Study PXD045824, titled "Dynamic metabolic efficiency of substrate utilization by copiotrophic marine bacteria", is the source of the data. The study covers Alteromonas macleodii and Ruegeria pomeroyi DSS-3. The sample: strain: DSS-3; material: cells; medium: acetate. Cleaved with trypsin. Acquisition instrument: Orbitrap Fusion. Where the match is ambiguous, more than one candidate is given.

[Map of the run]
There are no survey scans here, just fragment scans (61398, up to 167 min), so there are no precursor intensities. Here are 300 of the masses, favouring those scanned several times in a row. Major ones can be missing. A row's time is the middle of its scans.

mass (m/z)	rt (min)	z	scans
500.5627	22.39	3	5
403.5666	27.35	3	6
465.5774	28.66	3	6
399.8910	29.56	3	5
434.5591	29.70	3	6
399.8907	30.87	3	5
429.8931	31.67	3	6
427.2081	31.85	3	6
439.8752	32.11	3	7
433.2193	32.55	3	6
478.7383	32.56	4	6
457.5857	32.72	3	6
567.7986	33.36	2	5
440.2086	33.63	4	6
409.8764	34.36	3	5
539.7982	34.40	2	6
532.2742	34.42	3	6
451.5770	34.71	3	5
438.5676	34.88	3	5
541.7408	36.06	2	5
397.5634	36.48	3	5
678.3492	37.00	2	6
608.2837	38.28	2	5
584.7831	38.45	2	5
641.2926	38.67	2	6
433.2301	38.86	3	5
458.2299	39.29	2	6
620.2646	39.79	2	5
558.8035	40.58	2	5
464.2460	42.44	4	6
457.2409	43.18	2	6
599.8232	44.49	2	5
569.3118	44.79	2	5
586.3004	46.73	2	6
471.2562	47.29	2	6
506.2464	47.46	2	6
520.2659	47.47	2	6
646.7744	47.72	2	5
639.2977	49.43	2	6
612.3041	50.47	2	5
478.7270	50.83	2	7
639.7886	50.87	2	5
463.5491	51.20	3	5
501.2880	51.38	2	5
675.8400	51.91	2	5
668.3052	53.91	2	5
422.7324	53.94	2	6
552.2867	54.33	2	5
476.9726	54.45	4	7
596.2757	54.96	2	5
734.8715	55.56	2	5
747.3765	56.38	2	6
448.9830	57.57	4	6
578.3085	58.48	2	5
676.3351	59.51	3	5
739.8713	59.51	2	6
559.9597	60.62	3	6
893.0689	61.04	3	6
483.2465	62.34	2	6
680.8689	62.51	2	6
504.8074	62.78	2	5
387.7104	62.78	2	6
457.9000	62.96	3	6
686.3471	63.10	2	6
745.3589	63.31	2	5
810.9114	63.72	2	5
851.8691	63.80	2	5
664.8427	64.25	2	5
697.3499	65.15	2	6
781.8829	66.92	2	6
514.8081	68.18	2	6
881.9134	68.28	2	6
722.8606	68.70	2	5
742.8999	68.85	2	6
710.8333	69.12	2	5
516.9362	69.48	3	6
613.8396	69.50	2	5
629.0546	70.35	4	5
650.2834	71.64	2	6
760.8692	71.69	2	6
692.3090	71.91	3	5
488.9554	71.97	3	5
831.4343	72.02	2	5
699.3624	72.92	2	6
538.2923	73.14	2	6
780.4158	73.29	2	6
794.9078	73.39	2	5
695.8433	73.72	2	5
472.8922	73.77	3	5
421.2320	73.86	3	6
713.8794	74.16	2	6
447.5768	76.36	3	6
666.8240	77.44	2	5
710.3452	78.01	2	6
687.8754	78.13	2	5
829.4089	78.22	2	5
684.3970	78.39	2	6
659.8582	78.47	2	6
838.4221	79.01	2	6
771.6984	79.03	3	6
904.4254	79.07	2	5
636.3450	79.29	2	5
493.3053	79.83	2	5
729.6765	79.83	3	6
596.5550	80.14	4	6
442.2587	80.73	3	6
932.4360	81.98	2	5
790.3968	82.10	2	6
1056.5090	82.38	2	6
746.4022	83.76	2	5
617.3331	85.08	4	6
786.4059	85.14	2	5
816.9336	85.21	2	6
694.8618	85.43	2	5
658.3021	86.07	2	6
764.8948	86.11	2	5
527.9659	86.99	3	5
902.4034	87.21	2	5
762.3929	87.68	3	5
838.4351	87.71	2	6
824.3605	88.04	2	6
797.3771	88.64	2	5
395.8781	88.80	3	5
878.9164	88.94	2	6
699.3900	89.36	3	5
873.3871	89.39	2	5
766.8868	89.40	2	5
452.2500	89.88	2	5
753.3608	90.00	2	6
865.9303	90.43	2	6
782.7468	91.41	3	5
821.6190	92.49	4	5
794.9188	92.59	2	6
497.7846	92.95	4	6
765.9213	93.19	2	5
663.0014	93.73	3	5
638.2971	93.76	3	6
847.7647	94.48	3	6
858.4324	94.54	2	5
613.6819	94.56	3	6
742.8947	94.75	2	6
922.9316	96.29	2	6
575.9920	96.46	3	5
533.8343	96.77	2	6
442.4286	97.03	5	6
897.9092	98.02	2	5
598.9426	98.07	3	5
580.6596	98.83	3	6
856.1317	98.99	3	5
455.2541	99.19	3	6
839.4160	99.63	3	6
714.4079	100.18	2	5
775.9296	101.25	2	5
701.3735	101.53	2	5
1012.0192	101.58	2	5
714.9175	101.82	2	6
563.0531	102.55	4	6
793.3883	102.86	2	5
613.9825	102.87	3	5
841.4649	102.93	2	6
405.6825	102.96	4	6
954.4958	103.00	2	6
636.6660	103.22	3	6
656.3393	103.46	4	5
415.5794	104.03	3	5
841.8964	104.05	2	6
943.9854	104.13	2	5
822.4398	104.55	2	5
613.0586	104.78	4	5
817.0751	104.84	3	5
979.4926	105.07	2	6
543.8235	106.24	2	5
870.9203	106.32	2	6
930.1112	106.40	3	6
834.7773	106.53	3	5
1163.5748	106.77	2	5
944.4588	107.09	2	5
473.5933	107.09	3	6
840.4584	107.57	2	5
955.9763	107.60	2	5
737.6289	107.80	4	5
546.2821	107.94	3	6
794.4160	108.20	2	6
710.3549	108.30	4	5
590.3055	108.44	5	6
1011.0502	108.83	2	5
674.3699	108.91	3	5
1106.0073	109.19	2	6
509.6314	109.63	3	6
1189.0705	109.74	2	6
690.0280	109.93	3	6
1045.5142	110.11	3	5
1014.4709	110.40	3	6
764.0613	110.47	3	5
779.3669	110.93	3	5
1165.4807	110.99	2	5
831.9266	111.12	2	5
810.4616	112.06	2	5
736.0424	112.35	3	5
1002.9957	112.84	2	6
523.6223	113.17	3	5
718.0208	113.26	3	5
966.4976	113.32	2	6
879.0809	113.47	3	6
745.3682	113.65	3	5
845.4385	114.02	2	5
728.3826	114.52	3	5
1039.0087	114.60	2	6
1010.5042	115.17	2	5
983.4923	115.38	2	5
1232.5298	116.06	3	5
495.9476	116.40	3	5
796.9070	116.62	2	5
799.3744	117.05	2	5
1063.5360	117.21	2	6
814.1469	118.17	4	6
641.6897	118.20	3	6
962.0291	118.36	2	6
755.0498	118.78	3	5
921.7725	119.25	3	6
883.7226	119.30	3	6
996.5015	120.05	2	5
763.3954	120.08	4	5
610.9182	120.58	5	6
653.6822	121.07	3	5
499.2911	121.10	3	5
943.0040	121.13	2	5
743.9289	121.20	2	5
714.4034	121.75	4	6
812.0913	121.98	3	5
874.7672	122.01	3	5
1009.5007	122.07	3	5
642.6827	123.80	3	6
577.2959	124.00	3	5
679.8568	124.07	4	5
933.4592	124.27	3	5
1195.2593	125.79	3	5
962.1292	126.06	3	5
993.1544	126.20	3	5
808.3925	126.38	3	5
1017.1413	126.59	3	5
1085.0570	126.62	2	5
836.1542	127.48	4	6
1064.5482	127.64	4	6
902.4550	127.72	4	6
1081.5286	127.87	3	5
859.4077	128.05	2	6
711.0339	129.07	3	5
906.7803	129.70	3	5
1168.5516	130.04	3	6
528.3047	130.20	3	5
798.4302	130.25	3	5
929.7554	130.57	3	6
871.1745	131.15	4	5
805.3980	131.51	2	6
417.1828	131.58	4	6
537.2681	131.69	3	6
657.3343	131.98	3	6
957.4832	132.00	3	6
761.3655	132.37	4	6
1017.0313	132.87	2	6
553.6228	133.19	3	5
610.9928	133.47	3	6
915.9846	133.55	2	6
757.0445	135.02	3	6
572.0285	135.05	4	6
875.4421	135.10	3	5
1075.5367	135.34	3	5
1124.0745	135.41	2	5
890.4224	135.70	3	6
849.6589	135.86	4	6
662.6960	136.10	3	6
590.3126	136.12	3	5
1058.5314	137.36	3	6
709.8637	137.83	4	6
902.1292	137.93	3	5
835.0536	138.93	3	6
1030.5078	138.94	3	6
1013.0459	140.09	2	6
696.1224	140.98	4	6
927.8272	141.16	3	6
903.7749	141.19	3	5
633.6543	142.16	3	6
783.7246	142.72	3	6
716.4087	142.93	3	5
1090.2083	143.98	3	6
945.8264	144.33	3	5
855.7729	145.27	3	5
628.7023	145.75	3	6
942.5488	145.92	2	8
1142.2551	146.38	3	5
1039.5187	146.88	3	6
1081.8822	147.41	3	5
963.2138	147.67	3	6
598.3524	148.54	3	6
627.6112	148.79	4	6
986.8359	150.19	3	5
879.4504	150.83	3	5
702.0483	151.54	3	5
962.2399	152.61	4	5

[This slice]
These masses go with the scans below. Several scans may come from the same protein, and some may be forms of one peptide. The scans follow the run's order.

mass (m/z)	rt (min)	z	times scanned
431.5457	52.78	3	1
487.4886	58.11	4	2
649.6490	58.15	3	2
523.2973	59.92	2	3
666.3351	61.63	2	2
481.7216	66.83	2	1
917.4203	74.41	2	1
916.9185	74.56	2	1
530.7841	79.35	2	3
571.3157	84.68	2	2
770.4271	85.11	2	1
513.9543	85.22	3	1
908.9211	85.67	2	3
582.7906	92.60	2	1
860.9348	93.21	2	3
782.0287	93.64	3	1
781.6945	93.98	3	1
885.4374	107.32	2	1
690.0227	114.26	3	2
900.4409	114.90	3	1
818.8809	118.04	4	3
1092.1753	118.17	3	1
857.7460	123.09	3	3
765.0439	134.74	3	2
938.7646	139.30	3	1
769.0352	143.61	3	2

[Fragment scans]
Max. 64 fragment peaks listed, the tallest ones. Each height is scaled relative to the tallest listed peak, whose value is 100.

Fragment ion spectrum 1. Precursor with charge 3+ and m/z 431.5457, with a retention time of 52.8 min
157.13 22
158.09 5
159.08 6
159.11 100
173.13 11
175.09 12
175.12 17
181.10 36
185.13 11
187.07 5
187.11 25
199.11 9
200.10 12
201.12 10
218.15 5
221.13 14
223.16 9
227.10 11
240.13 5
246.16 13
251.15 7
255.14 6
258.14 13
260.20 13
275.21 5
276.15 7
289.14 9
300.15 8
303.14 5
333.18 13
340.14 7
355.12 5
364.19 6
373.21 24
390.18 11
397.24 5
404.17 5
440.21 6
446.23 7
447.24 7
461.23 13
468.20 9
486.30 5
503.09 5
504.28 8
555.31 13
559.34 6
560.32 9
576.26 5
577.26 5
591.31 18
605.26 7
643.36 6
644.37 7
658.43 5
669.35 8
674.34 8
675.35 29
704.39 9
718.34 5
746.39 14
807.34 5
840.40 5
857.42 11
Peak annotations:
y2 +EK 276.15
y3 +P 373.21
y3^2+ 187.11
y7 840.40
y9^3+ +HI 364.19
b3 +AMH 340.14
b7 807.34
b7^2+ 404.17
y2-H2O 258.14
a2 175.09
Putative peptide: AMHIC[Carbamidomethyl]GHLPEK
Assignment confidence: 0.90
From: Leucine--tRNA ligase (leuS, Q5LMY0)

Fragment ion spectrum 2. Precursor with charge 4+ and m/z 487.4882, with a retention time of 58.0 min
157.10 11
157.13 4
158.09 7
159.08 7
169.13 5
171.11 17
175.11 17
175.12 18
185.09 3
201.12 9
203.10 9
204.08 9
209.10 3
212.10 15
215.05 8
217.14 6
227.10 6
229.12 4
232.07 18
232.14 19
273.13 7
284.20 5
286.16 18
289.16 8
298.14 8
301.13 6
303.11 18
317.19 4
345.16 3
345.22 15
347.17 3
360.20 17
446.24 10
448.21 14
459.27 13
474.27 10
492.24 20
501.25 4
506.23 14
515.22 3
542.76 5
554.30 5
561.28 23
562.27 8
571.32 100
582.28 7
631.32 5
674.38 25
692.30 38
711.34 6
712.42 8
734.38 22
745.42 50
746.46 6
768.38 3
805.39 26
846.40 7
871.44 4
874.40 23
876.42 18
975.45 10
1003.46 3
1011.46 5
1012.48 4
Peak annotations:
y1 +R 175.12
y3 +AV 345.22
y4 +E 474.27
y5 +P 571.32
y5^2+ 286.16
y6 +Y 734.38
y7 +H 871.44
y12^3+ 501.25
y15^3+ +GAD 582.28
b2 +TT 203.10
y1-NH3 158.09
y5-NH3 554.30
b2-H2O 185.09
b9-H2O^2+ 448.21
a2 175.11
int(PEA) 298.14
Putative peptide: TTGADDRPVYHYPEAVR
Assignment confidence: 0.99
From: Leucine--tRNA ligase (leuS, Q5LMY0)

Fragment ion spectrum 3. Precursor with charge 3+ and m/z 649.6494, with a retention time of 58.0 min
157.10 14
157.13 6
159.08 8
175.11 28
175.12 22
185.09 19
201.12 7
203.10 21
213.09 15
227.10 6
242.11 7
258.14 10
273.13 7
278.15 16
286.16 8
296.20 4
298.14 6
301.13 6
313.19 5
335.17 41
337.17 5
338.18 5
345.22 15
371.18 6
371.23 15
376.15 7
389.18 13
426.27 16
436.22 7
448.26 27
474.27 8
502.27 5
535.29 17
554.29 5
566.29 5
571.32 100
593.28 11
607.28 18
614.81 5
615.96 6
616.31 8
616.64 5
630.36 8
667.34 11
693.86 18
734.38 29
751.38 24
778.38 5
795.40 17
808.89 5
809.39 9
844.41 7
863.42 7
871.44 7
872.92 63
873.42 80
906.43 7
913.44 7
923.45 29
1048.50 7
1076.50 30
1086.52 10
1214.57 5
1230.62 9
The same neutral mass as scan 2, in a different charge state and at about the same time. Recurring here: that scan's b2, y1, y3, y5, y5^2+, y6 and y7.
Peak annotations:
y1 +R 175.12
y3 +AV 345.22
y5 +PE 571.32
y5^2+ 286.16
y6 +Y 734.38
y7 +H 871.44
y7^2+ 436.22
y10 +PVY 1230.62
y11^2+ +R 693.86
y12^2+ +D 751.38
y13^2+ +D 808.89
y14^2+ +A 844.41
y15^2+ +G 872.92
y16^2+ +T 923.45
y16^3+ 615.96
b2 +TT 203.10
b9 913.44
b10 +Y 1076.50
b11^2+ +H 607.28
y5-NH3 554.29
b2-H2O 185.09
b3-H2O 242.11
a2 175.11
a10 1048.50
int(TG) 159.08
int(PE) 227.10
int(YH-CO) 273.13
int(PEA) 298.14
int(YH) 301.13
y13^2+ isotope 809.39
y15^2+ isotope 873.42
Putative peptide: TTGADDRPVYHYPEAVR
Assignment confidence: 0.99
From: Leucine--tRNA ligase (leuS, Q5LMY0)
Likely co-fragmented peptide: DPYQQTEVYR/2 at m/z 649.80, with b2 213.09, y2 338.18, b3 376.15, y5 667.34, y6 795.40, y8 1086.52

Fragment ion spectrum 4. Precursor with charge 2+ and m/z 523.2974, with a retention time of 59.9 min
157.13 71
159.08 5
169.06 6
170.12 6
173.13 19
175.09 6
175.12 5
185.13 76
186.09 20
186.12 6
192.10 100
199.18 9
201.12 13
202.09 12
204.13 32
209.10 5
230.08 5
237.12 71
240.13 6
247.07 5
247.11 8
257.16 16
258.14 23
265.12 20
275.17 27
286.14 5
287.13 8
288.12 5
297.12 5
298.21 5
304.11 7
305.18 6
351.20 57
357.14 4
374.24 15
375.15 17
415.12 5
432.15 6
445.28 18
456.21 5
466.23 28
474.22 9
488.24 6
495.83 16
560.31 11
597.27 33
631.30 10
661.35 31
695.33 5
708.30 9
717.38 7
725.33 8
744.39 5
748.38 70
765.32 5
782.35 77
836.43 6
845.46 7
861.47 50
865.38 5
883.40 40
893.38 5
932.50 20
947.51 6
Peak annotations:
y2 +QK 275.17
y3 +V 374.24
y4 +A 445.28
y5 +D 560.31
y6 +T 661.35
y7 +S 748.38
y8 +L 861.47
y9 +A 932.50
b2 +LA 185.13
b3 +L 298.21
y2-H2O 257.16
y2-NH3 258.14
a2 157.13
int(DAV) 286.14
int(TDA) 288.12
int(STD) 304.11
int(STDA) 375.15
Putative peptide: LALSTDAVQK
Assignment confidence: 0.99
From: Leucine--tRNA ligase (leuS, Q5LMY0)
Likely co-fragmented peptide: YTGQMDFGK/2 at m/z 523.73, with y2 204.13, b2 265.12, y3 351.20, y4 466.23, y5 597.27, y6 725.33, y7 782.35, y8 883.40

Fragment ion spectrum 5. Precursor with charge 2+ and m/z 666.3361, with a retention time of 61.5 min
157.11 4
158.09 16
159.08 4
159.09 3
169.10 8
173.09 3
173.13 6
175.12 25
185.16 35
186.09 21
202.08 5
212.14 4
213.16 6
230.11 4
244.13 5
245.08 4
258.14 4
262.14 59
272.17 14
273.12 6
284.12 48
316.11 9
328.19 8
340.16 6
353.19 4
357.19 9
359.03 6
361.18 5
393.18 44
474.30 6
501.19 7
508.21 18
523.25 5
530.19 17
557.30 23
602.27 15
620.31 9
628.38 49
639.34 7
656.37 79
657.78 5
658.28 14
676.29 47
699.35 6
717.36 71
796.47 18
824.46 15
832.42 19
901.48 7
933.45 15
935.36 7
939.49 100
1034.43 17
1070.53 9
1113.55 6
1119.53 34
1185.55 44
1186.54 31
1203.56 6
Peak annotations:
y2 +DK 262.14
y3 +M 393.18
y4 +D 508.21
y6 +PA 676.29
b3 +RAE 357.19
b5 +IS 557.30
b6 +V 656.37
b8 +PA 824.46
b9 +D 939.49
b10 +M 1070.53
b11 +D 1185.55
y2-H2O 244.13
y6-H2O 658.28
b3-NH3 340.16
b6-NH3 639.34
a6 628.38
a8 796.47
int(PA) 169.10
int(PAD) 284.12
int(PADMD) 530.19
Putative peptide: RAEISVPADMDK
Assignment confidence: 0.99
From: Leucine--tRNA ligase (leuS, Q5LMY0)

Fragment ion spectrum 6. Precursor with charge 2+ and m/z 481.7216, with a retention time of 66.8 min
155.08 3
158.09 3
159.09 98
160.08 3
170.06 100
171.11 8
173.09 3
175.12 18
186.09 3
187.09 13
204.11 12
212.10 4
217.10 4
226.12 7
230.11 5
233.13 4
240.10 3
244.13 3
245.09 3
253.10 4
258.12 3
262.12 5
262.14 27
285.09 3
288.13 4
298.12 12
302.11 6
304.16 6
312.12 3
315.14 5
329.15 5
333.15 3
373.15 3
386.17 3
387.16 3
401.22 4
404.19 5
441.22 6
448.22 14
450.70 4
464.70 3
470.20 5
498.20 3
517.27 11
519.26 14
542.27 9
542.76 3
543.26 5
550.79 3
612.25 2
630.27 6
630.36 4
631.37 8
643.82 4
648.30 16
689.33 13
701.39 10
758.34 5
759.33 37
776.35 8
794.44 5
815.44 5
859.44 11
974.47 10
Peak annotations:
y2 +DK 262.14
y3 +W 448.22
y4 +A 519.26
y5 +E 648.30
y6 +Q 776.35
b2 +WQ 315.14
y2-H2O 244.13
y6-H2O 758.34
y6-NH3 759.33
b2-NH3 298.12
b4-NH3 498.20
int(QEA) 329.15
int(AWD) 373.15
imm(W) 159.09
Putative peptide: WQEAWDK
Assignment confidence: 0.99
From: Leucine--tRNA ligase (leuS, Q5LMY0)
Likely co-fragmented peptide: LGATQDGLFTHER/3 at m/z 482.24, with b2 171.11, y1 175.12, y2 304.16, y3 441.22, y4 542.27, y5 689.33, y7 859.44, y8 974.47

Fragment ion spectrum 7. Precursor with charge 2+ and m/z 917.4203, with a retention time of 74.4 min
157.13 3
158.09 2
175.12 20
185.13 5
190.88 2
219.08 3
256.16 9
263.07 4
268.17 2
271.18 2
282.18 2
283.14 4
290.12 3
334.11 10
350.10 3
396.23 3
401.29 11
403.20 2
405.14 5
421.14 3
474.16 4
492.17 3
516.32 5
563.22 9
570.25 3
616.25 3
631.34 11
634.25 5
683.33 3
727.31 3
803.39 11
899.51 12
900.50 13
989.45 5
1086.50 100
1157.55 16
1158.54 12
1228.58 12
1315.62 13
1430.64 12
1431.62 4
Peak annotations:
y1 +R 175.12
y3 +LL 401.29
y4 +D 516.32
y5 +D 631.34
y7 +GD 803.39
y9 +GE 989.45
y10 +P 1086.50
y11 +A 1157.55
y12 +A 1228.58
y13 +S 1315.62
y14 +D 1430.64
b2 +IA 185.13
b3 +A 256.16
b4 +M[Oxidation] 403.20
y1-NH3 158.09
y2-NH3 271.18
a2 157.13
int(AM[Oxidation]) 219.08
int(M[Oxidation]D) 263.07
int(AAM[Oxidation]) 290.12
int(AM[Oxidation]D) 334.11
int(M[Oxidation]DS) 350.10
int(AAM[Oxidation]D) 405.14
int(AM[Oxidation]DS) 421.14
Putative peptide: IAAM[Oxidation]DSAAPGEGDDDLLR isolated at M+1
Assignment confidence: 0.99
From: Leucine--tRNA ligase (leuS, Q5LMY0)

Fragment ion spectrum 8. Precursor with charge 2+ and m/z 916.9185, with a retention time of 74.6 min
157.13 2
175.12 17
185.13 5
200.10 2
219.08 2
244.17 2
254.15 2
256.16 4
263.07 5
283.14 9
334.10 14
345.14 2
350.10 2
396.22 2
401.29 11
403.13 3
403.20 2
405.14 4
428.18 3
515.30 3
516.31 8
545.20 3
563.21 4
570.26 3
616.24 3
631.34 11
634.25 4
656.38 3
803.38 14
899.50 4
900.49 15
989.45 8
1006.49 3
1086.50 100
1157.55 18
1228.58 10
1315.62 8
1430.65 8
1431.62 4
Peak annotations:
y1 +R 175.12
y3 +LL 401.29
y4 +D 516.31
y5 +D 631.34
y7 +GD 803.38
y9 +GE 989.45
y10 +P 1086.50
y11 +A 1157.55
y12 +A 1228.58
y13 +S 1315.62
y14 +D 1430.65
b2 +IA 185.13
b3 +A 256.16
b4 +M[Oxidation] 403.20
a2 157.13
int(AM[Oxidation]) 219.08
int(M[Oxidation]D) 263.07
int(AM[Oxidation]D) 334.10
int(DSAA) 345.14
int(M[Oxidation]DS) 350.10
int(AAM[Oxidation]D) 405.14
Putative peptide: IAAM[Oxidation]DSAAPGEGDDDLLR
Assignment confidence: 0.99
From: Leucine--tRNA ligase (leuS, Q5LMY0)

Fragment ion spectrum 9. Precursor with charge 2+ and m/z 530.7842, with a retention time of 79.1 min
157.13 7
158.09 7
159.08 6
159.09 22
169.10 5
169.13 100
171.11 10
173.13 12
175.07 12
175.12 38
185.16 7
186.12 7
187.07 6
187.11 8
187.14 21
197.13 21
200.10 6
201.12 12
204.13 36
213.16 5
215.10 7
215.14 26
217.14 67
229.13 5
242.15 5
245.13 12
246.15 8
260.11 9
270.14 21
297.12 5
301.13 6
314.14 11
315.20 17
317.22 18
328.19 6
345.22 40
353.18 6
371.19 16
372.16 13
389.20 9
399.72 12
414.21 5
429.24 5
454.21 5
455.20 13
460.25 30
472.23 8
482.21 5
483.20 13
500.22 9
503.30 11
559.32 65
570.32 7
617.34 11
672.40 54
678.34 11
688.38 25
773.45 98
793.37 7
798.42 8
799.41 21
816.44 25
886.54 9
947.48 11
Peak annotations:
y2 +GK 204.13
y3 +I 317.22
y4 +W 503.30
y5 +N 617.34
y6 +A 688.38
y7 +Q 816.44
y8 +M 947.48
b2 +LM 245.13
y2-H2O 186.12
y2-NH3 187.11
y7-NH3 799.41
a2 217.14
int(QAN) 314.14
int(NWI) 414.21
int(QANW) 500.22
imm(W) 159.09
Putative peptide: LMQANWIGK
Assignment confidence: 0.99
From: Leucine--tRNA ligase (leuS, Q5LMY0)

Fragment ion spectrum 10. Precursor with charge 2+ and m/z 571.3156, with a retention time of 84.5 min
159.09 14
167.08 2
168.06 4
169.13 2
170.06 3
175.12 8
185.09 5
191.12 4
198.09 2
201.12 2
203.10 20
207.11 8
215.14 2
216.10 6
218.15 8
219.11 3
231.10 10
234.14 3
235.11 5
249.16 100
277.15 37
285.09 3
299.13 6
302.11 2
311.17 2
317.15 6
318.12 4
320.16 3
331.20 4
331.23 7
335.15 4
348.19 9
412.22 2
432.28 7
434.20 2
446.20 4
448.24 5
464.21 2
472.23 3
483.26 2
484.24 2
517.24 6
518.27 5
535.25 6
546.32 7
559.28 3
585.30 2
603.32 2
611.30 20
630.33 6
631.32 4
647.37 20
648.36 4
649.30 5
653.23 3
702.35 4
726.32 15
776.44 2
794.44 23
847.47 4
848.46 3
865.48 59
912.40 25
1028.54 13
Peak annotations:
y2 +AK 218.15
y3 +L 331.23
y4 +T 432.28
y5 +N 546.32
y6 +T 647.37
y7 +F 794.44
y8 +A 865.48
y9 +Y 1028.54
b2 +LY 277.15
b3 +A 348.19
y2-NH3 201.12
y8-H2O 847.47
a2 249.16
int(AF-CO) 191.12
int(TN-H2O) 198.09
int(YA-CO) 207.11
int(TL) 215.14
int(TN) 216.10
int(AF) 219.11
int(YA) 235.11
int(TNT-H2O) 299.13
int(TNT) 317.15
int(AFT) 320.16
int(AFTN) 434.20
int(FTNT) 464.21
Putative peptide: LYAFTNTLAK
Assignment confidence: 0.99
From: Leucine--tRNA ligase (leuS, Q5LMY0)

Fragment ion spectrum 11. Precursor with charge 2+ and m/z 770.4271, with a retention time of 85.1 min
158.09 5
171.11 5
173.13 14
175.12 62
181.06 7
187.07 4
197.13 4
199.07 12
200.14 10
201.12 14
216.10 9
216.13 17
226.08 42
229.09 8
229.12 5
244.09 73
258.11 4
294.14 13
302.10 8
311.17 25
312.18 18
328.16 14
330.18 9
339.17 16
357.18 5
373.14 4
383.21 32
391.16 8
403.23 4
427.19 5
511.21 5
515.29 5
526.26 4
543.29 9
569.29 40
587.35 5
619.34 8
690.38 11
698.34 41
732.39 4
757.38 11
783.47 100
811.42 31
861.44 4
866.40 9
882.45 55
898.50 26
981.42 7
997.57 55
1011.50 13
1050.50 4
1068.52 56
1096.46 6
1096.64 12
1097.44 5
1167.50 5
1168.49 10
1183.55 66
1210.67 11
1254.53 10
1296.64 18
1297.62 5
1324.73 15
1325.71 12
Peak annotations:
y1 +R 175.12
y3 +ID 403.23
y5 +AI 587.35
y7 +PV 783.47
y8 +D 898.50
y9 +V 997.57
y10 +V 1096.64
y11 +N 1210.67
y12 +N 1324.73
b2 +SK 216.13
b3 +N 330.18
b5 +NV 543.29
b7 +VD 757.38
y1-NH3 158.09
b4-NH3 427.19
b5-NH3 526.26
a5 515.29
int(NNV) 328.16
Putative peptide: SKNNVVDPVAIIDR
Assignment confidence: 0.99
From: Leucine--tRNA ligase (leuS, Q5LMY0)
Likely co-fragmented peptide: ENIDGEALEWAHR/2 at m/z 770.36, with b2 244.09, y2 312.18, b3 357.18, y3 383.21, y4 569.29, y5 698.34, y6 811.42, y7 882.45, y8 1011.50, y9 1068.52, y10 1183.55, y11 1296.64

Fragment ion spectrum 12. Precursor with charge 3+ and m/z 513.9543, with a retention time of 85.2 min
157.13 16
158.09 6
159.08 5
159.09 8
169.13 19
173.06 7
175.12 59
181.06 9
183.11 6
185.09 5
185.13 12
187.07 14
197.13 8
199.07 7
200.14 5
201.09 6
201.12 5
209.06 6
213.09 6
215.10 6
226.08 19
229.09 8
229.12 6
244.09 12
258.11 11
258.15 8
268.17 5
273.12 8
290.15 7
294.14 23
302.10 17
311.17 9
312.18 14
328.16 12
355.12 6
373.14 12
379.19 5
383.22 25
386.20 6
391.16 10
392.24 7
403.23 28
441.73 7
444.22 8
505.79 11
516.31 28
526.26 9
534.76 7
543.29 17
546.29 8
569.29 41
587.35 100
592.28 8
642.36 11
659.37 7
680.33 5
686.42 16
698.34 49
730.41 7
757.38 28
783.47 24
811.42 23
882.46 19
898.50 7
The same neutral mass as scan 11, at another charge and at about the same time. Shared peaks include that scan's b5, b7, y1, y3, y5, y7 and y8.
Peak annotations:
y1 +R 175.12
y2 +D 290.15
y3 +I 403.23
y4 +I 516.31
y5 +A 587.35
y6 +V 686.42
y7 +P 783.47
y7^2+ 392.24
y8 +D 898.50
b4 444.22
b5 +V 543.29
b6 +V 642.36
b7 +D 757.38
b7^2+ 379.19
y1-NH3 158.09
y2-NH3 273.12
y3-NH3 386.20
b5-NH3 526.26
int(AI-CO) 157.13
int(PV-CO) 169.13
int(DP-CO) 185.09
int(AI) 185.13
int(PV) 197.13
int(ID-CO) 201.12
int(DP) 213.09
int(VD) 215.10
int(NN) 229.09
int(ID) 229.12
int(PVA) 268.17
int(NNV) 328.16
Putative peptide: SKNNVVDPVAIIDR
Assignment confidence: 0.99
From: Leucine--tRNA ligase (leuS, Q5LMY0)
Likely co-fragmented peptide: ENIDGEALEWAHR/3 at m/z 513.91, with b2 244.09, y3 383.22, y4 569.29, y5 698.34, y6 811.42, y7 882.46

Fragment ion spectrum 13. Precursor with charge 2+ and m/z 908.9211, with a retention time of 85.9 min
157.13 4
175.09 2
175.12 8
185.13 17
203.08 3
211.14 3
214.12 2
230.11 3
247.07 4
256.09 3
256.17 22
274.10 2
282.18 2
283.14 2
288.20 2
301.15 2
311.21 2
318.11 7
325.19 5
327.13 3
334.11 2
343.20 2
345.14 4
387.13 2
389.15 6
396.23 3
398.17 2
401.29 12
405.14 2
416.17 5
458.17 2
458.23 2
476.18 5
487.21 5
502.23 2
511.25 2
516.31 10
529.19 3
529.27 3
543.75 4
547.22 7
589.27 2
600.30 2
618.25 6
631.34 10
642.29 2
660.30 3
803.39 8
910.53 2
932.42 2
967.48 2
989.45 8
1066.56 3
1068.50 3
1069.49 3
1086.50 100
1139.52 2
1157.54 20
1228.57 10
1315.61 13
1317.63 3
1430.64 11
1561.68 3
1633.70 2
Against scan 8, the neutral mass is about 15.99 Da lighter. Recurring here: scan 8's y5, y7, y9, y10, y11, y12, y13 and y14.
Peak annotations:
y1 +R 175.12
y2 +L 288.20
y3 +L 401.29
y4 +D 516.31
y5 +D 631.34
y7 +GD 803.39
y8 +E 932.42
y9 +G 989.45
y10 +P 1086.50
y10^2+ 543.75
y11 +A 1157.54
y12 +A 1228.57
y13 +S 1315.61
y14 +D 1430.64
y15 +M 1561.68
b2 +IA 185.13
b3 +A 256.17
b5 +MD 502.23
b6 +S 589.27
b7 +A 660.30
y10-H2O 1068.50
b7-H2O 642.29
a2 157.13
int(AM-CO) 175.09
int(AM) 203.08
int(SAA) 230.11
int(MD) 247.07
int(AMD) 318.11
int(MDS) 334.11
int(DSAA) 345.14
int(AAMD) 389.15
int(AMDS) 405.14
y10-H2O isotope 1069.49
Putative peptide: IAAMDSAAPGEGDDDLLR
Assignment confidence: 0.99
From: Leucine--tRNA ligase (leuS, Q5LMY0)

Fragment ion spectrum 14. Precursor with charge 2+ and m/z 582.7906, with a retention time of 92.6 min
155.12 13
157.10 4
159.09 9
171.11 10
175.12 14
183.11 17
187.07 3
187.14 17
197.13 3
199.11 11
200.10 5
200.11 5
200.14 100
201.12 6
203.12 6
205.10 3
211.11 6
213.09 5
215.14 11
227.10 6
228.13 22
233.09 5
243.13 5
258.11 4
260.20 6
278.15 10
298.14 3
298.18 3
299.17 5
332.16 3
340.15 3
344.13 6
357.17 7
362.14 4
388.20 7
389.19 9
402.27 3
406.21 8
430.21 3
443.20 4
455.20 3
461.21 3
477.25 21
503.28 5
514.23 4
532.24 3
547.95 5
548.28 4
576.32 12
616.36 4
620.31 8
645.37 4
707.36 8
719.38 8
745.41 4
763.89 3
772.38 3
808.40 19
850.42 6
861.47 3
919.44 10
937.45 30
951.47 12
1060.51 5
Peak annotations:
y2 +MK 278.15
y3 +Q 406.21
y4 +A 477.25
y5 +V 576.32
y6 +M 707.36
y7 +T 808.40
y8 +E 937.45
b2 +NI 228.13
b3 +E 357.17
y3-H2O 388.20
y3-NH3 389.19
y8-H2O 919.44
b2-NH3 211.11
b3-NH3 340.15
a2 200.14
int(VA) 171.11
int(AQ) 200.10
int(TM-CO) 205.10
int(IE-CO) 215.14
int(TM) 233.09
int(IE) 243.13
int(VAQ) 299.17
int(TMV) 332.16
int(ETM-H2O) 344.13
int(ETM) 362.14
int(MVAQ) 430.21
int(ETMV) 461.21
Putative peptide: NIETMVAQMK
Assignment confidence: 0.99
From: Leucine--tRNA ligase (leuS, Q5LMY0)

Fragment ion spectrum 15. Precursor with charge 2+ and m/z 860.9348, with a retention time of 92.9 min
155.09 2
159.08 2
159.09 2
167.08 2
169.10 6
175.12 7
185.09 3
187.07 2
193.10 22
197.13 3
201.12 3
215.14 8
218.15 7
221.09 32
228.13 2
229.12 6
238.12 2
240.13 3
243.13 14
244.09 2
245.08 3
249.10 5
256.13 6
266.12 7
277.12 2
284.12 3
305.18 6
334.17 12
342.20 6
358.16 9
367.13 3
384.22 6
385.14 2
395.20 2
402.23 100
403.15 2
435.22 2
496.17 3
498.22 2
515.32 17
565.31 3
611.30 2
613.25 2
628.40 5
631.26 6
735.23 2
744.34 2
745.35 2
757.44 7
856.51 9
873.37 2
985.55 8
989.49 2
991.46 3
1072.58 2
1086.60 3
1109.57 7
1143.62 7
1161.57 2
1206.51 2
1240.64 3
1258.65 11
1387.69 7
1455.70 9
Peak annotations:
y2 +AK 218.15
y3 +S 305.18
y4 +P 402.23
y5 +I 515.32
y6 +I 628.40
y7 +E 757.44
y8 +V 856.51
y9 +E 985.55
y10 +T 1086.60
y11 +G 1143.62
y12 +D 1258.65
y13 +E 1387.69
b2 +GY 221.09
b3 +L 334.17
y2-NH3 201.12
y4-H2O 384.22
y12-H2O 1240.64
a2 193.10
int(GT) 159.08
int(PS-H2O) 167.08
int(PS) 185.09
int(LE-CO) 215.14
int(EV) 229.12
int(PSA-H2O) 238.12
int(LE) 243.13
int(ED) 245.08
int(PSA) 256.13
int(VEI) 342.20
int(LED) 358.16
int(EDGT) 403.15
Putative peptide: GYLEDGTEVEIIPSAK
Assignment confidence: 0.99
From: Leucine--tRNA ligase (leuS, Q5LMY0)

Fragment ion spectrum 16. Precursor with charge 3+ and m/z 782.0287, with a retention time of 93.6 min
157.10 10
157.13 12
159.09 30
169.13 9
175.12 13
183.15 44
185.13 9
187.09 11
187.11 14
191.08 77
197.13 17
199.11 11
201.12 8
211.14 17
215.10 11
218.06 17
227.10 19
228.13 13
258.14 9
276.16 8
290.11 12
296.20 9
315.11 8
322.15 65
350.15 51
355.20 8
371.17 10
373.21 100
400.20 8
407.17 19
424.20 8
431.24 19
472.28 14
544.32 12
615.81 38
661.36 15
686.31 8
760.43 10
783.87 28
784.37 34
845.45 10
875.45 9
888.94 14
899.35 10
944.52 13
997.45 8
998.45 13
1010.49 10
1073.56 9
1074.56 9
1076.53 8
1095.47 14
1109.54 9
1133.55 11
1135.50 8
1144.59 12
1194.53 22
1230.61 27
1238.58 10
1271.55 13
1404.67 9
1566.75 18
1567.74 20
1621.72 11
Peak annotations:
y2 +EK 276.16
y3 +P 373.21
y3^2+ 187.11
y4 +V 472.28
y11 1271.55
y14 +PVV 1566.75
y14^2+ 783.87
y16^2+ +PI 888.94
y18^2+ +GC[Carbamidomethyl] 997.45
b2 +YW 350.15
b3 +G 407.17
y2-H2O 258.14
y3-H2O 355.20
a2 322.15
int(PVV) 296.20
int(GC[Carbamidomethyl]P) 315.11
int(C[Carbamidomethyl]PI) 371.17
imm(W) 159.09
y14^2+ isotope 784.37
y14 isotope 1567.74
Putative peptide: YWGC[Carbamidomethyl]PIPVVHC[Carbamidomethyl]DAC[Carbamidomethyl]GVVPEK isolated at M+1
Assignment confidence: 0.90
From: Leucine--tRNA ligase (leuS, Q5LMY0)

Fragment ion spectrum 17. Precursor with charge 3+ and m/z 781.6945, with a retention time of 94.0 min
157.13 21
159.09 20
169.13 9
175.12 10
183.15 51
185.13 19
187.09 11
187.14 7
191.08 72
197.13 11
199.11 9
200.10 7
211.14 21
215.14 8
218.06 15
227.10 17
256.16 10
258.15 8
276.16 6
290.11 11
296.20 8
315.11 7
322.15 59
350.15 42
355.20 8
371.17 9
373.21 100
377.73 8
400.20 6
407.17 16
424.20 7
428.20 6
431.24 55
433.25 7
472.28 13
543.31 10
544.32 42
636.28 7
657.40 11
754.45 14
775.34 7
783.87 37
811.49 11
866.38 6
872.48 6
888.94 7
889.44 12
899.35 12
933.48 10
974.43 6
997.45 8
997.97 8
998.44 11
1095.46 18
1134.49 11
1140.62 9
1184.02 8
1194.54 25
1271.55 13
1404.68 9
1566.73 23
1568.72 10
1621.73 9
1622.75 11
Peak annotations:
y2 +EK 276.16
y3 +P 373.21
y4 +V 472.28
y10 1134.49
y11 +H 1271.55
y11^2+ 636.28
y14 +PVV 1566.73
y14^2+ 783.87
y16^2+ +PI 888.94
b2 +YW 350.15
b3 +G 407.17
y2-H2O 258.15
y3-H2O 355.20
a2 322.15
int(PVV) 296.20
int(GC[Carbamidomethyl]P) 315.11
int(C[Carbamidomethyl]PI) 371.17
int(GC[Carbamidomethyl]PI) 428.20
int(PVVH) 433.25
imm(W) 159.09
y16^2+ isotope 889.44
Putative peptide: YWGC[Carbamidomethyl]PIPVVHC[Carbamidomethyl]DAC[Carbamidomethyl]GVVPEK
Assignment confidence: 0.90
From: Leucine--tRNA ligase (leuS, Q5LMY0)
Likely co-fragmented peptide: ALAAGDTEHGC[Carbamidomethyl]TVHEVTSELDDGPILGQAR/4 at m/z 780.62, with y1 175.12, b2 185.13, b3 256.16, y4 431.24, y5 544.32, y6 657.40, y7 754.45

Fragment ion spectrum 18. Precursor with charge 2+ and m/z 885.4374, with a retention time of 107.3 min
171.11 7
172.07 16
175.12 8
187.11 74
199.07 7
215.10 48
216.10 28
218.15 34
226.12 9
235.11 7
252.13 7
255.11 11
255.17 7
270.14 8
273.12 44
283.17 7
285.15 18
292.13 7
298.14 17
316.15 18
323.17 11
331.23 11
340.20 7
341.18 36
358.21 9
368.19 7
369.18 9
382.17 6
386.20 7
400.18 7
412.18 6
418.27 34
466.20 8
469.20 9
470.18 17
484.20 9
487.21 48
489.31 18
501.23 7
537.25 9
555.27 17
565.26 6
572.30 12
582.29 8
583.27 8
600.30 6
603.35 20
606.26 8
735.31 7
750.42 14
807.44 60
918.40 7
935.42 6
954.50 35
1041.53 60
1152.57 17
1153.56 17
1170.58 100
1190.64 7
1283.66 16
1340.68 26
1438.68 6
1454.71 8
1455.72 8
Peak annotations:
y2 +AK 218.15
y3 +I 331.23
y4 +S 418.27
y5 +A 489.31
y6 +N 603.35
y7 +F 750.42
y8 +G 807.44
y9 +F 954.50
y10 +S 1041.53
y11 +E 1170.58
y12 +I 1283.66
y13 +G 1340.68
b2 +DV 215.10
b3 +T 316.15
b5 +NG 487.21
b6 +I 600.30
y11-H2O 1152.57
y11-NH3 1153.56
b3-H2O 298.14
b4-H2O 412.18
b5-H2O 469.20
b5-NH3 470.18
b6-H2O 582.29
b6-NH3 583.27
a2 187.11
int(GI) 171.11
int(NG) 172.07
int(TN) 216.10
int(SF) 235.11
int(TNG-H2O) 255.11
int(TNG) 273.12
int(NGI) 285.15
int(SFG) 292.13
int(TNGI) 386.20
Putative peptide: DVTNGIESFGFNASIAK
Assignment confidence: 0.99
From: Leucine--tRNA ligase (leuS, Q5LMY0)

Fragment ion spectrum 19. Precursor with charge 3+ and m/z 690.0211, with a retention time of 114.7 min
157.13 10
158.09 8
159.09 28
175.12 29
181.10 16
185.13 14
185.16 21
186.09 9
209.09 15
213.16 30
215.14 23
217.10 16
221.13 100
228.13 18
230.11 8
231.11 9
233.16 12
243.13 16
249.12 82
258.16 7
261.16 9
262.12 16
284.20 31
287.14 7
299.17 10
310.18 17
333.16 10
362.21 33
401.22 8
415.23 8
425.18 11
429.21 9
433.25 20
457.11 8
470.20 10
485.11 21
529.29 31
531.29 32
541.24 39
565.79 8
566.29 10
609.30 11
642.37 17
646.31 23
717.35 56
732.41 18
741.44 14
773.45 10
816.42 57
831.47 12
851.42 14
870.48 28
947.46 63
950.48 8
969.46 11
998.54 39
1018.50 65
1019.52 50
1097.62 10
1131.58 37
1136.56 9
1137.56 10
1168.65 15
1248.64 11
Peak annotations:
y2 +YK 310.18
y6 732.41
y7 +V 831.47
y9 +GM 1019.52
y11 +TQ 1248.64
y10-NH3^2+ 565.79
b2-H2O 209.09
b4-H2O 470.20
b5-H2O 541.24
y10-NH3^2+ isotope 566.29
Putative peptide: EPFNALFTQGMVTHAIYK isolated at M+1
Assignment confidence: 0.80
From: Leucine--tRNA ligase (leuS, Q5LMY0), if the peptide is right

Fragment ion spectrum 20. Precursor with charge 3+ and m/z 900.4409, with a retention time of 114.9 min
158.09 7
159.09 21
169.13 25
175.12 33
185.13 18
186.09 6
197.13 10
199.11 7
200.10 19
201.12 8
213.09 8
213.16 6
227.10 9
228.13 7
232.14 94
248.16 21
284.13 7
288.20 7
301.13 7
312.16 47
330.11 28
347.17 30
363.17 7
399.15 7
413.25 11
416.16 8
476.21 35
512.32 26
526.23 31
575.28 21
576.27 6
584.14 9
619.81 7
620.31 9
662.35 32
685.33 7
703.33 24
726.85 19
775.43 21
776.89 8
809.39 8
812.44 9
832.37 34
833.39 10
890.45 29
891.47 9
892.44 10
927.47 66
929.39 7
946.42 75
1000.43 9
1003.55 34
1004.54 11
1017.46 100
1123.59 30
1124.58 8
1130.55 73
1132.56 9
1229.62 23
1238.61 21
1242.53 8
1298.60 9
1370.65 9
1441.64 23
Peak annotations:
y1 +R 175.12
y2 +G 232.14
y3 +D 347.17
y4 +E 476.21
y5 +V 575.28
y6 +Q 703.33
y7 +E 832.37
y8 +N 946.42
y9 +A 1017.46
y10 +L 1130.55
y11 +V 1229.62
b4 413.25
b5 +V 512.32
b7 +NW 812.44
b8 +D 927.47
b10 +PV 1123.59
b11 +D 1238.61
b11^2+ 619.81
b12^2+ +M 685.33
y1-NH3 158.09
y8-NH3 929.39
y9-NH3 1000.43
b13-H2O^2+ 726.85
int(PV-CO) 169.13
int(LA) 185.13
int(NA) 186.09
int(PV) 197.13
int(TV) 201.12
int(DP) 213.09
int(VL) 213.16
int(QV) 228.13
int(NW) 301.13
int(DPV) 312.16
int(NWD) 416.16
imm(W) 159.09
b11^2+ isotope 620.31
Putative peptide: KNAVVNWDPVDMTVLANEQVEDGR
Assignment confidence: 0.99
From: Leucine--tRNA ligase (leuS, Q5LMY0)

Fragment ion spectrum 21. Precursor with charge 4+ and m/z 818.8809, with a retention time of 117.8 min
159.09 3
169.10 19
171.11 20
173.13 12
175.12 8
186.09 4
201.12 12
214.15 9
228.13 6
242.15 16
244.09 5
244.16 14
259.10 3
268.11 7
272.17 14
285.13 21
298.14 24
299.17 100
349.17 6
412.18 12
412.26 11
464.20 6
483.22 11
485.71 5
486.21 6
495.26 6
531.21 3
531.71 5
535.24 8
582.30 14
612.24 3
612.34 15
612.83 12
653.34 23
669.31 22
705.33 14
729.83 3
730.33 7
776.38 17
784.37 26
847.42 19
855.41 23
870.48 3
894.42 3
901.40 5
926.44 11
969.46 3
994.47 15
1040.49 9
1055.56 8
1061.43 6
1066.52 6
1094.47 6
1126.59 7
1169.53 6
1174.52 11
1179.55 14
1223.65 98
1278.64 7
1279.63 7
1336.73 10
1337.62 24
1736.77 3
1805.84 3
Peak annotations:
y2 +PK 244.16
y5 +GGH 495.26
y6 +S 582.30
y7 +A 653.34
y8 +M 784.37
y9 +A 855.41
y10 +A 926.44
y11 +N 1040.49
y12 +E 1169.53
y14 +PA 1337.62
y14^2+ 669.31
b2 +LS 201.12
b3-NH3 298.14
a2 173.13
int(SNG) 259.10
int(PAEN) 412.18
int(PAENA) 483.22
Putative peptide: LSNGFNVLHPMGFDAFGMPAENAAMASGGHPK
Assignment confidence: 0.90
From: Leucine--tRNA ligase (leuS, Q5LMY0)
Likely co-fragmented peptide: FHPAYNGNC[Carbamidomethyl]LVNAFAAGLADSDK/3 at m/z 818.05, with b2 285.13, y3 349.17, y4 464.20, y5 535.24, y7 705.33, b6 730.33, y9 847.42, y10 994.47

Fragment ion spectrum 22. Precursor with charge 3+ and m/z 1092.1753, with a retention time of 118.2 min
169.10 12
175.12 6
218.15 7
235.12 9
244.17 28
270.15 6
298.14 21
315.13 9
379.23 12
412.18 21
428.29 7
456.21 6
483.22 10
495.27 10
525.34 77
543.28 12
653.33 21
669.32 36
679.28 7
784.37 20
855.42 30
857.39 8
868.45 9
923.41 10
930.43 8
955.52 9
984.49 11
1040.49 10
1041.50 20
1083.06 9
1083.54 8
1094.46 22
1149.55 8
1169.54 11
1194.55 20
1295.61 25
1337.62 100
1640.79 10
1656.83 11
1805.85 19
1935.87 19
Peak annotations:
y2 +PK 244.17
y5 +GGH 495.27
y7 +AS 653.33
y8 +M 784.37
y9 +A 855.42
y11 +NA 1040.49
y12 +E 1169.54
y14 +PA 1337.62
y14^2+ 669.32
b18 1935.87
b3-NH3 298.14
int(PA) 169.10
int(HP) 235.12
int(AEN) 315.13
int(PAEN) 412.18
int(PAENA) 483.22
y11 isotope 1041.50
Putative peptide: LSNGFNVLHPMGFDAFGMPAENAAMASGGHPK isolated at M+2
Assignment confidence: 0.65
Alternative assignments: LSN[Deamidated]GFNVLHPMGFDAFGMPAENAAMASGGHPK isolated at M+1 (confidence 0.20)
Either deamidation, or the instrument picked a heavier isotope.
From: Leucine--tRNA ligase (leuS, Q5LMY0)

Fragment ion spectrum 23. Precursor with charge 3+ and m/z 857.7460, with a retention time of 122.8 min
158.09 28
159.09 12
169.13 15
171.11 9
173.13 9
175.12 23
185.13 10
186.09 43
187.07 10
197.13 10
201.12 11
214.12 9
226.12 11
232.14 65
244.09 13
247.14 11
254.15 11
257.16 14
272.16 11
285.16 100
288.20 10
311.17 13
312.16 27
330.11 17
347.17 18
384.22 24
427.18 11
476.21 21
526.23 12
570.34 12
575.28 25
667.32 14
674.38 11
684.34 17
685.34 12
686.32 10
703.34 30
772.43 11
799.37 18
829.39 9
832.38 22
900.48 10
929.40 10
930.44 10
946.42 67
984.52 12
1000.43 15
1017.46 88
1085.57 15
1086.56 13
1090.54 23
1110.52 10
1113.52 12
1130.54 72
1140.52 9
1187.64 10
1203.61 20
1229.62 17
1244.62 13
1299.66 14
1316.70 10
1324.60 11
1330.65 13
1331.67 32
Compared with scan 20, this peptide measures about 128.08 Da lighter. The peaks in common include that scan's y4, y5, y6, y7, y8, y9, y10 and y11. Shifted by that mass: scan 20's b5 to 384.22 (b4 here), b7 to 684.34 (b6 here), b8 to 799.37 (b7 here), b11 to 1110.52 (b10 here).
Peak annotations:
y1 +R 175.12
y2 +G 232.14
y3 +D 347.17
y4 +E 476.21
y5 +V 575.28
y6 +Q 703.34
y7 +E 832.38
y8 +N 946.42
y9 +A 1017.46
y10 +L 1130.54
y11 +V 1229.62
y12 +T 1330.65
b2 +NA 186.09
b3 +V 285.16
b4 +V 384.22
b6 +NW 684.34
b7 +D 799.37
b10 +PVD 1110.52
y6-NH3 686.32
y8-NH3 929.40
y9-NH3 1000.43
y10-NH3 1113.52
b6-NH3 667.32
b12-H2O 1324.60
a2 158.09
a3 257.16
int(PV-CO) 169.13
int(AV) 171.11
int(TV-CO) 173.13
int(LA) 185.13
int(PV) 197.13
int(TV) 201.12
int(VN) 214.12
int(NE) 244.09
int(DPV) 312.16
int(DPVD) 427.18
imm(W) 159.09
Putative peptide: NAVVNWDPVDMTVLANEQVEDGR
Assignment confidence: 0.99
From: Leucine--tRNA ligase (leuS, Q5LMY0)

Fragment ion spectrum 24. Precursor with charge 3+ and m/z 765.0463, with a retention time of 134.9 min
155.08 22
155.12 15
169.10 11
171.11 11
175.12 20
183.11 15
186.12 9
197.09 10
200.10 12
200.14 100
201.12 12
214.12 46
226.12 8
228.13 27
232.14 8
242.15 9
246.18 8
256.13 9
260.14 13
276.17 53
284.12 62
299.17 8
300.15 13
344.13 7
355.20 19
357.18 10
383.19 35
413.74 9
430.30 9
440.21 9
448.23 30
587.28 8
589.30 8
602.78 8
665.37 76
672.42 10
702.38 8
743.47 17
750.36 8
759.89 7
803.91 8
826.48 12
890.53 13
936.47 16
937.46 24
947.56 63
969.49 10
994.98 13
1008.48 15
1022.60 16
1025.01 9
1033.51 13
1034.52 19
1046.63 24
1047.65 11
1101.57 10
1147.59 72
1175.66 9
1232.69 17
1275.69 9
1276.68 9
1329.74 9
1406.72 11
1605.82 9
Compared with scan 14, this peptide measures about 1128.55 Da heavier. The peaks in common include scan 14's b2 and b3. Shifted by that mass: that scan's y2 to 1406.72 (y12 here), y4 to 1605.82 (y14 here).
Peak annotations:
y1 +R 175.12
y3 +WS 448.23
y8 937.46
y10 +PL 1147.59
y11 +K 1275.69
y12 +M 1406.72
y14 +AQ 1605.82
y18^2+ 1033.51
b2 +NI 228.13
b3 +E 357.18
y18-NH3^2+ 1025.01
b4-H2O 440.21
a2 200.14
int(VAQ) 299.17
y11 isotope 1276.68
Putative peptide: NIETMVAQMKPLGFGLDWSR
Assignment confidence: 0.90
From: Leucine--tRNA ligase (leuS, Q5LMY0)
Likely co-fragmented peptide: LSPGEVGFALEALVK/2 at m/z 765.43, with b2 201.12, y2 246.18, b4 355.20, y4 430.30, y6 672.42, y7 743.47, y8 890.53, y9 947.56, y10 1046.63, y11 1175.66, y12 1232.69, y13 1329.74

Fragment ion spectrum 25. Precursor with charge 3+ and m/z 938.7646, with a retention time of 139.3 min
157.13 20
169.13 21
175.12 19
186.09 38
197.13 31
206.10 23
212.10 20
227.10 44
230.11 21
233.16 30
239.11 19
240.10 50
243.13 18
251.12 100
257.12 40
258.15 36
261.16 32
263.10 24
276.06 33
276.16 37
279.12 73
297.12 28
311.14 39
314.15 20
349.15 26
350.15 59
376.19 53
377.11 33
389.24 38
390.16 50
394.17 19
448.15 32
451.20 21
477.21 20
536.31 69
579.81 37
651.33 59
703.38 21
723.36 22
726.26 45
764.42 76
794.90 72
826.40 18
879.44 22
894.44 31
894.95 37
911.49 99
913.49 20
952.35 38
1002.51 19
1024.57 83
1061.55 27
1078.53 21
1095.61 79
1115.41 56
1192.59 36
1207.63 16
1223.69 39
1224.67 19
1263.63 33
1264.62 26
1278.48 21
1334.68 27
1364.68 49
Peak annotations:
y2 +EK 276.16
y3 +L 389.24
y4 +F 536.31
y5 +D 651.33
y6 +L 764.42
y7 +F 911.49
y8 +L 1024.57
y9 +A 1095.61
b2 +MF 279.12
b3 +A 350.15
b4 +T 451.20
b6 +C[Carbamidomethyl]D 726.26
b8 +PE 952.35
b9 +Y 1115.41
b10 +Y 1278.48
y2-H2O 258.15
y11-NH3 1334.68
a2 251.12
int(GQ) 186.09
int(PE) 227.10
int(LF-CO) 233.16
int(LE) 243.13
int(QQ) 257.12
int(LF) 261.16
int(DF) 263.10
int(C[Carbamidomethyl]D) 276.06
int(GQQ) 314.15
int(YGQ) 349.15
int(FLD) 376.19
int(TC[Carbamidomethyl]D) 377.11
int(PEY) 390.16
int(ATC[Carbamidomethyl]D) 448.15
int(YGQQ) 477.21
Putative peptide: MFATC[Carbamidomethyl]DPEYYGQQQALFLDFLEK
Assignment confidence: 0.99
From: Leucine--tRNA ligase (leuS, Q5LMY0)

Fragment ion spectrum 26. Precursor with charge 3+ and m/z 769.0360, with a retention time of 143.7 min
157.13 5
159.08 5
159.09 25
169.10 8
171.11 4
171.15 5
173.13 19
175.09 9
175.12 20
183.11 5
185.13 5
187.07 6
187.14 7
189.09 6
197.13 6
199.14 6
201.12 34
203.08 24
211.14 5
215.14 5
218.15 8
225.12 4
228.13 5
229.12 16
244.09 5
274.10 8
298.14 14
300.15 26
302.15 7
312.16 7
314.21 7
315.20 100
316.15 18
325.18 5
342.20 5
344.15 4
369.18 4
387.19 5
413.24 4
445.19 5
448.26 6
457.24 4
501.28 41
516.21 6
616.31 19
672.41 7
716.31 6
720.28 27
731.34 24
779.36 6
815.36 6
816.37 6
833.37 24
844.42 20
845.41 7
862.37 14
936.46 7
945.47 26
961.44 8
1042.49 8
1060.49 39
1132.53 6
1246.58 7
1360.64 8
Peak annotations:
y2 +AK 218.15
y3 +P 315.20
y4 +W 501.28
y5 +D 616.31
y6 +D 731.34
y7 +L 844.42
y8 +T 945.47
y9 +D 1060.49
b2 +IS 201.12
b3 +D 316.15
b7 720.28
b8 +L 833.37
b11 +LDA 1132.53
y9-H2O 1042.49
b2-H2O 183.11
b3-H2O 298.14
b8-H2O 815.36
a2 173.13
int(AL-CO) 157.13
int(GE-CO) 159.08
int(PA) 169.10
int(AL) 185.13
int(GE) 187.07
int(TL-CO) 187.14
int(TL-H2O) 197.13
int(TL) 215.14
int(LD) 229.12
int(SGE) 274.10
int(GEL) 300.15
int(LLD) 342.20
int(LDD) 344.15
int(SGEL) 387.19
int(GELL) 413.24
int(DTLD) 445.19
imm(W) 159.09
Putative peptide: ISDMSGELLDALDTLDDWPAK
Assignment confidence: 0.99
From: Leucine--tRNA ligase (leuS, Q5LMY0)

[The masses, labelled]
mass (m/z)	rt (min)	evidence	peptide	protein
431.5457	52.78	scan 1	AMHIC[Carbamidomethyl]GHLPEK	leuS
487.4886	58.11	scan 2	TTGADDRPVYHYPEAVR	leuS
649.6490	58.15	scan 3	TTGADDRPVYHYPEAVR	leuS
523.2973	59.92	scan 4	LALSTDAVQK	leuS
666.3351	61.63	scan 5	RAEISVPADMDK	leuS
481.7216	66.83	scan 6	WQEAWDK	leuS
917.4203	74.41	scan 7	IAAM[Oxidation]DSAAPGEGDDDLLR isolated at M+1	leuS
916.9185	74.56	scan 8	IAAM[Oxidation]DSAAPGEGDDDLLR	leuS
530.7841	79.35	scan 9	LMQANWIGK	leuS
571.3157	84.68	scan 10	LYAFTNTLAK	leuS
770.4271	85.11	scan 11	SKNNVVDPVAIIDR	leuS
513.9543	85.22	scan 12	SKNNVVDPVAIIDR	leuS
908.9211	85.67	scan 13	IAAMDSAAPGEGDDDLLR	leuS
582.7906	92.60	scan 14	NIETMVAQMK	leuS
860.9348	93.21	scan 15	GYLEDGTEVEIIPSAK	leuS
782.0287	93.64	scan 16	YWGC[Carbamidomethyl]PIPVVHC[Carbamidomethyl]DAC[Carbamidomethyl]GVVPEK isolated at M+1	leuS
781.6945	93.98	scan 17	YWGC[Carbamidomethyl]PIPVVHC[Carbamidomethyl]DAC[Carbamidomethyl]GVVPEK	leuS
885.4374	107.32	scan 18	DVTNGIESFGFNASIAK	leuS
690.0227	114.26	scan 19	EPFNALFTQGMVTHAIYK isolated at M+1 (uncertain)	leuS, if the peptide is right
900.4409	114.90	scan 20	KNAVVNWDPVDMTVLANEQVEDGR	leuS
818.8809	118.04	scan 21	LSNGFNVLHPMGFDAFGMPAENAAMASGGHPK	leuS
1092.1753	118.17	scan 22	LSNGFNVLHPMGFDAFGMPAENAAMASGGHPK isolated at M+2 (uncertain)	leuS
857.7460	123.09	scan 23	NAVVNWDPVDMTVLANEQVEDGR	leuS
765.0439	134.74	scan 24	NIETMVAQMKPLGFGLDWSR	leuS
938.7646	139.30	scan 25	MFATC[Carbamidomethyl]DPEYYGQQQALFLDFLEK	leuS
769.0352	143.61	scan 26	ISDMSGELLDALDTLDDWPAK	leuS

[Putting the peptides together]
- Scans 1, 2, 3, 4, 5, 6, 7, 8, 9, 10, 11, 12, 13, 14, 15, 16, 17, 18, 20, 21, 22, 23, 24, 25 and 26: 19 peptides of Leucine--tRNA ligase (leuS, Q5LMY0). These scans cover residues 13-19, 66-97, 103-145, 151-174, 194-214, 217-225, 434-453, 555-565, 586-602, 608-623, 627-640, 684-701, 709-735, 804-815 and 821-830 of its 852 residues. Scan 19 may belong here too.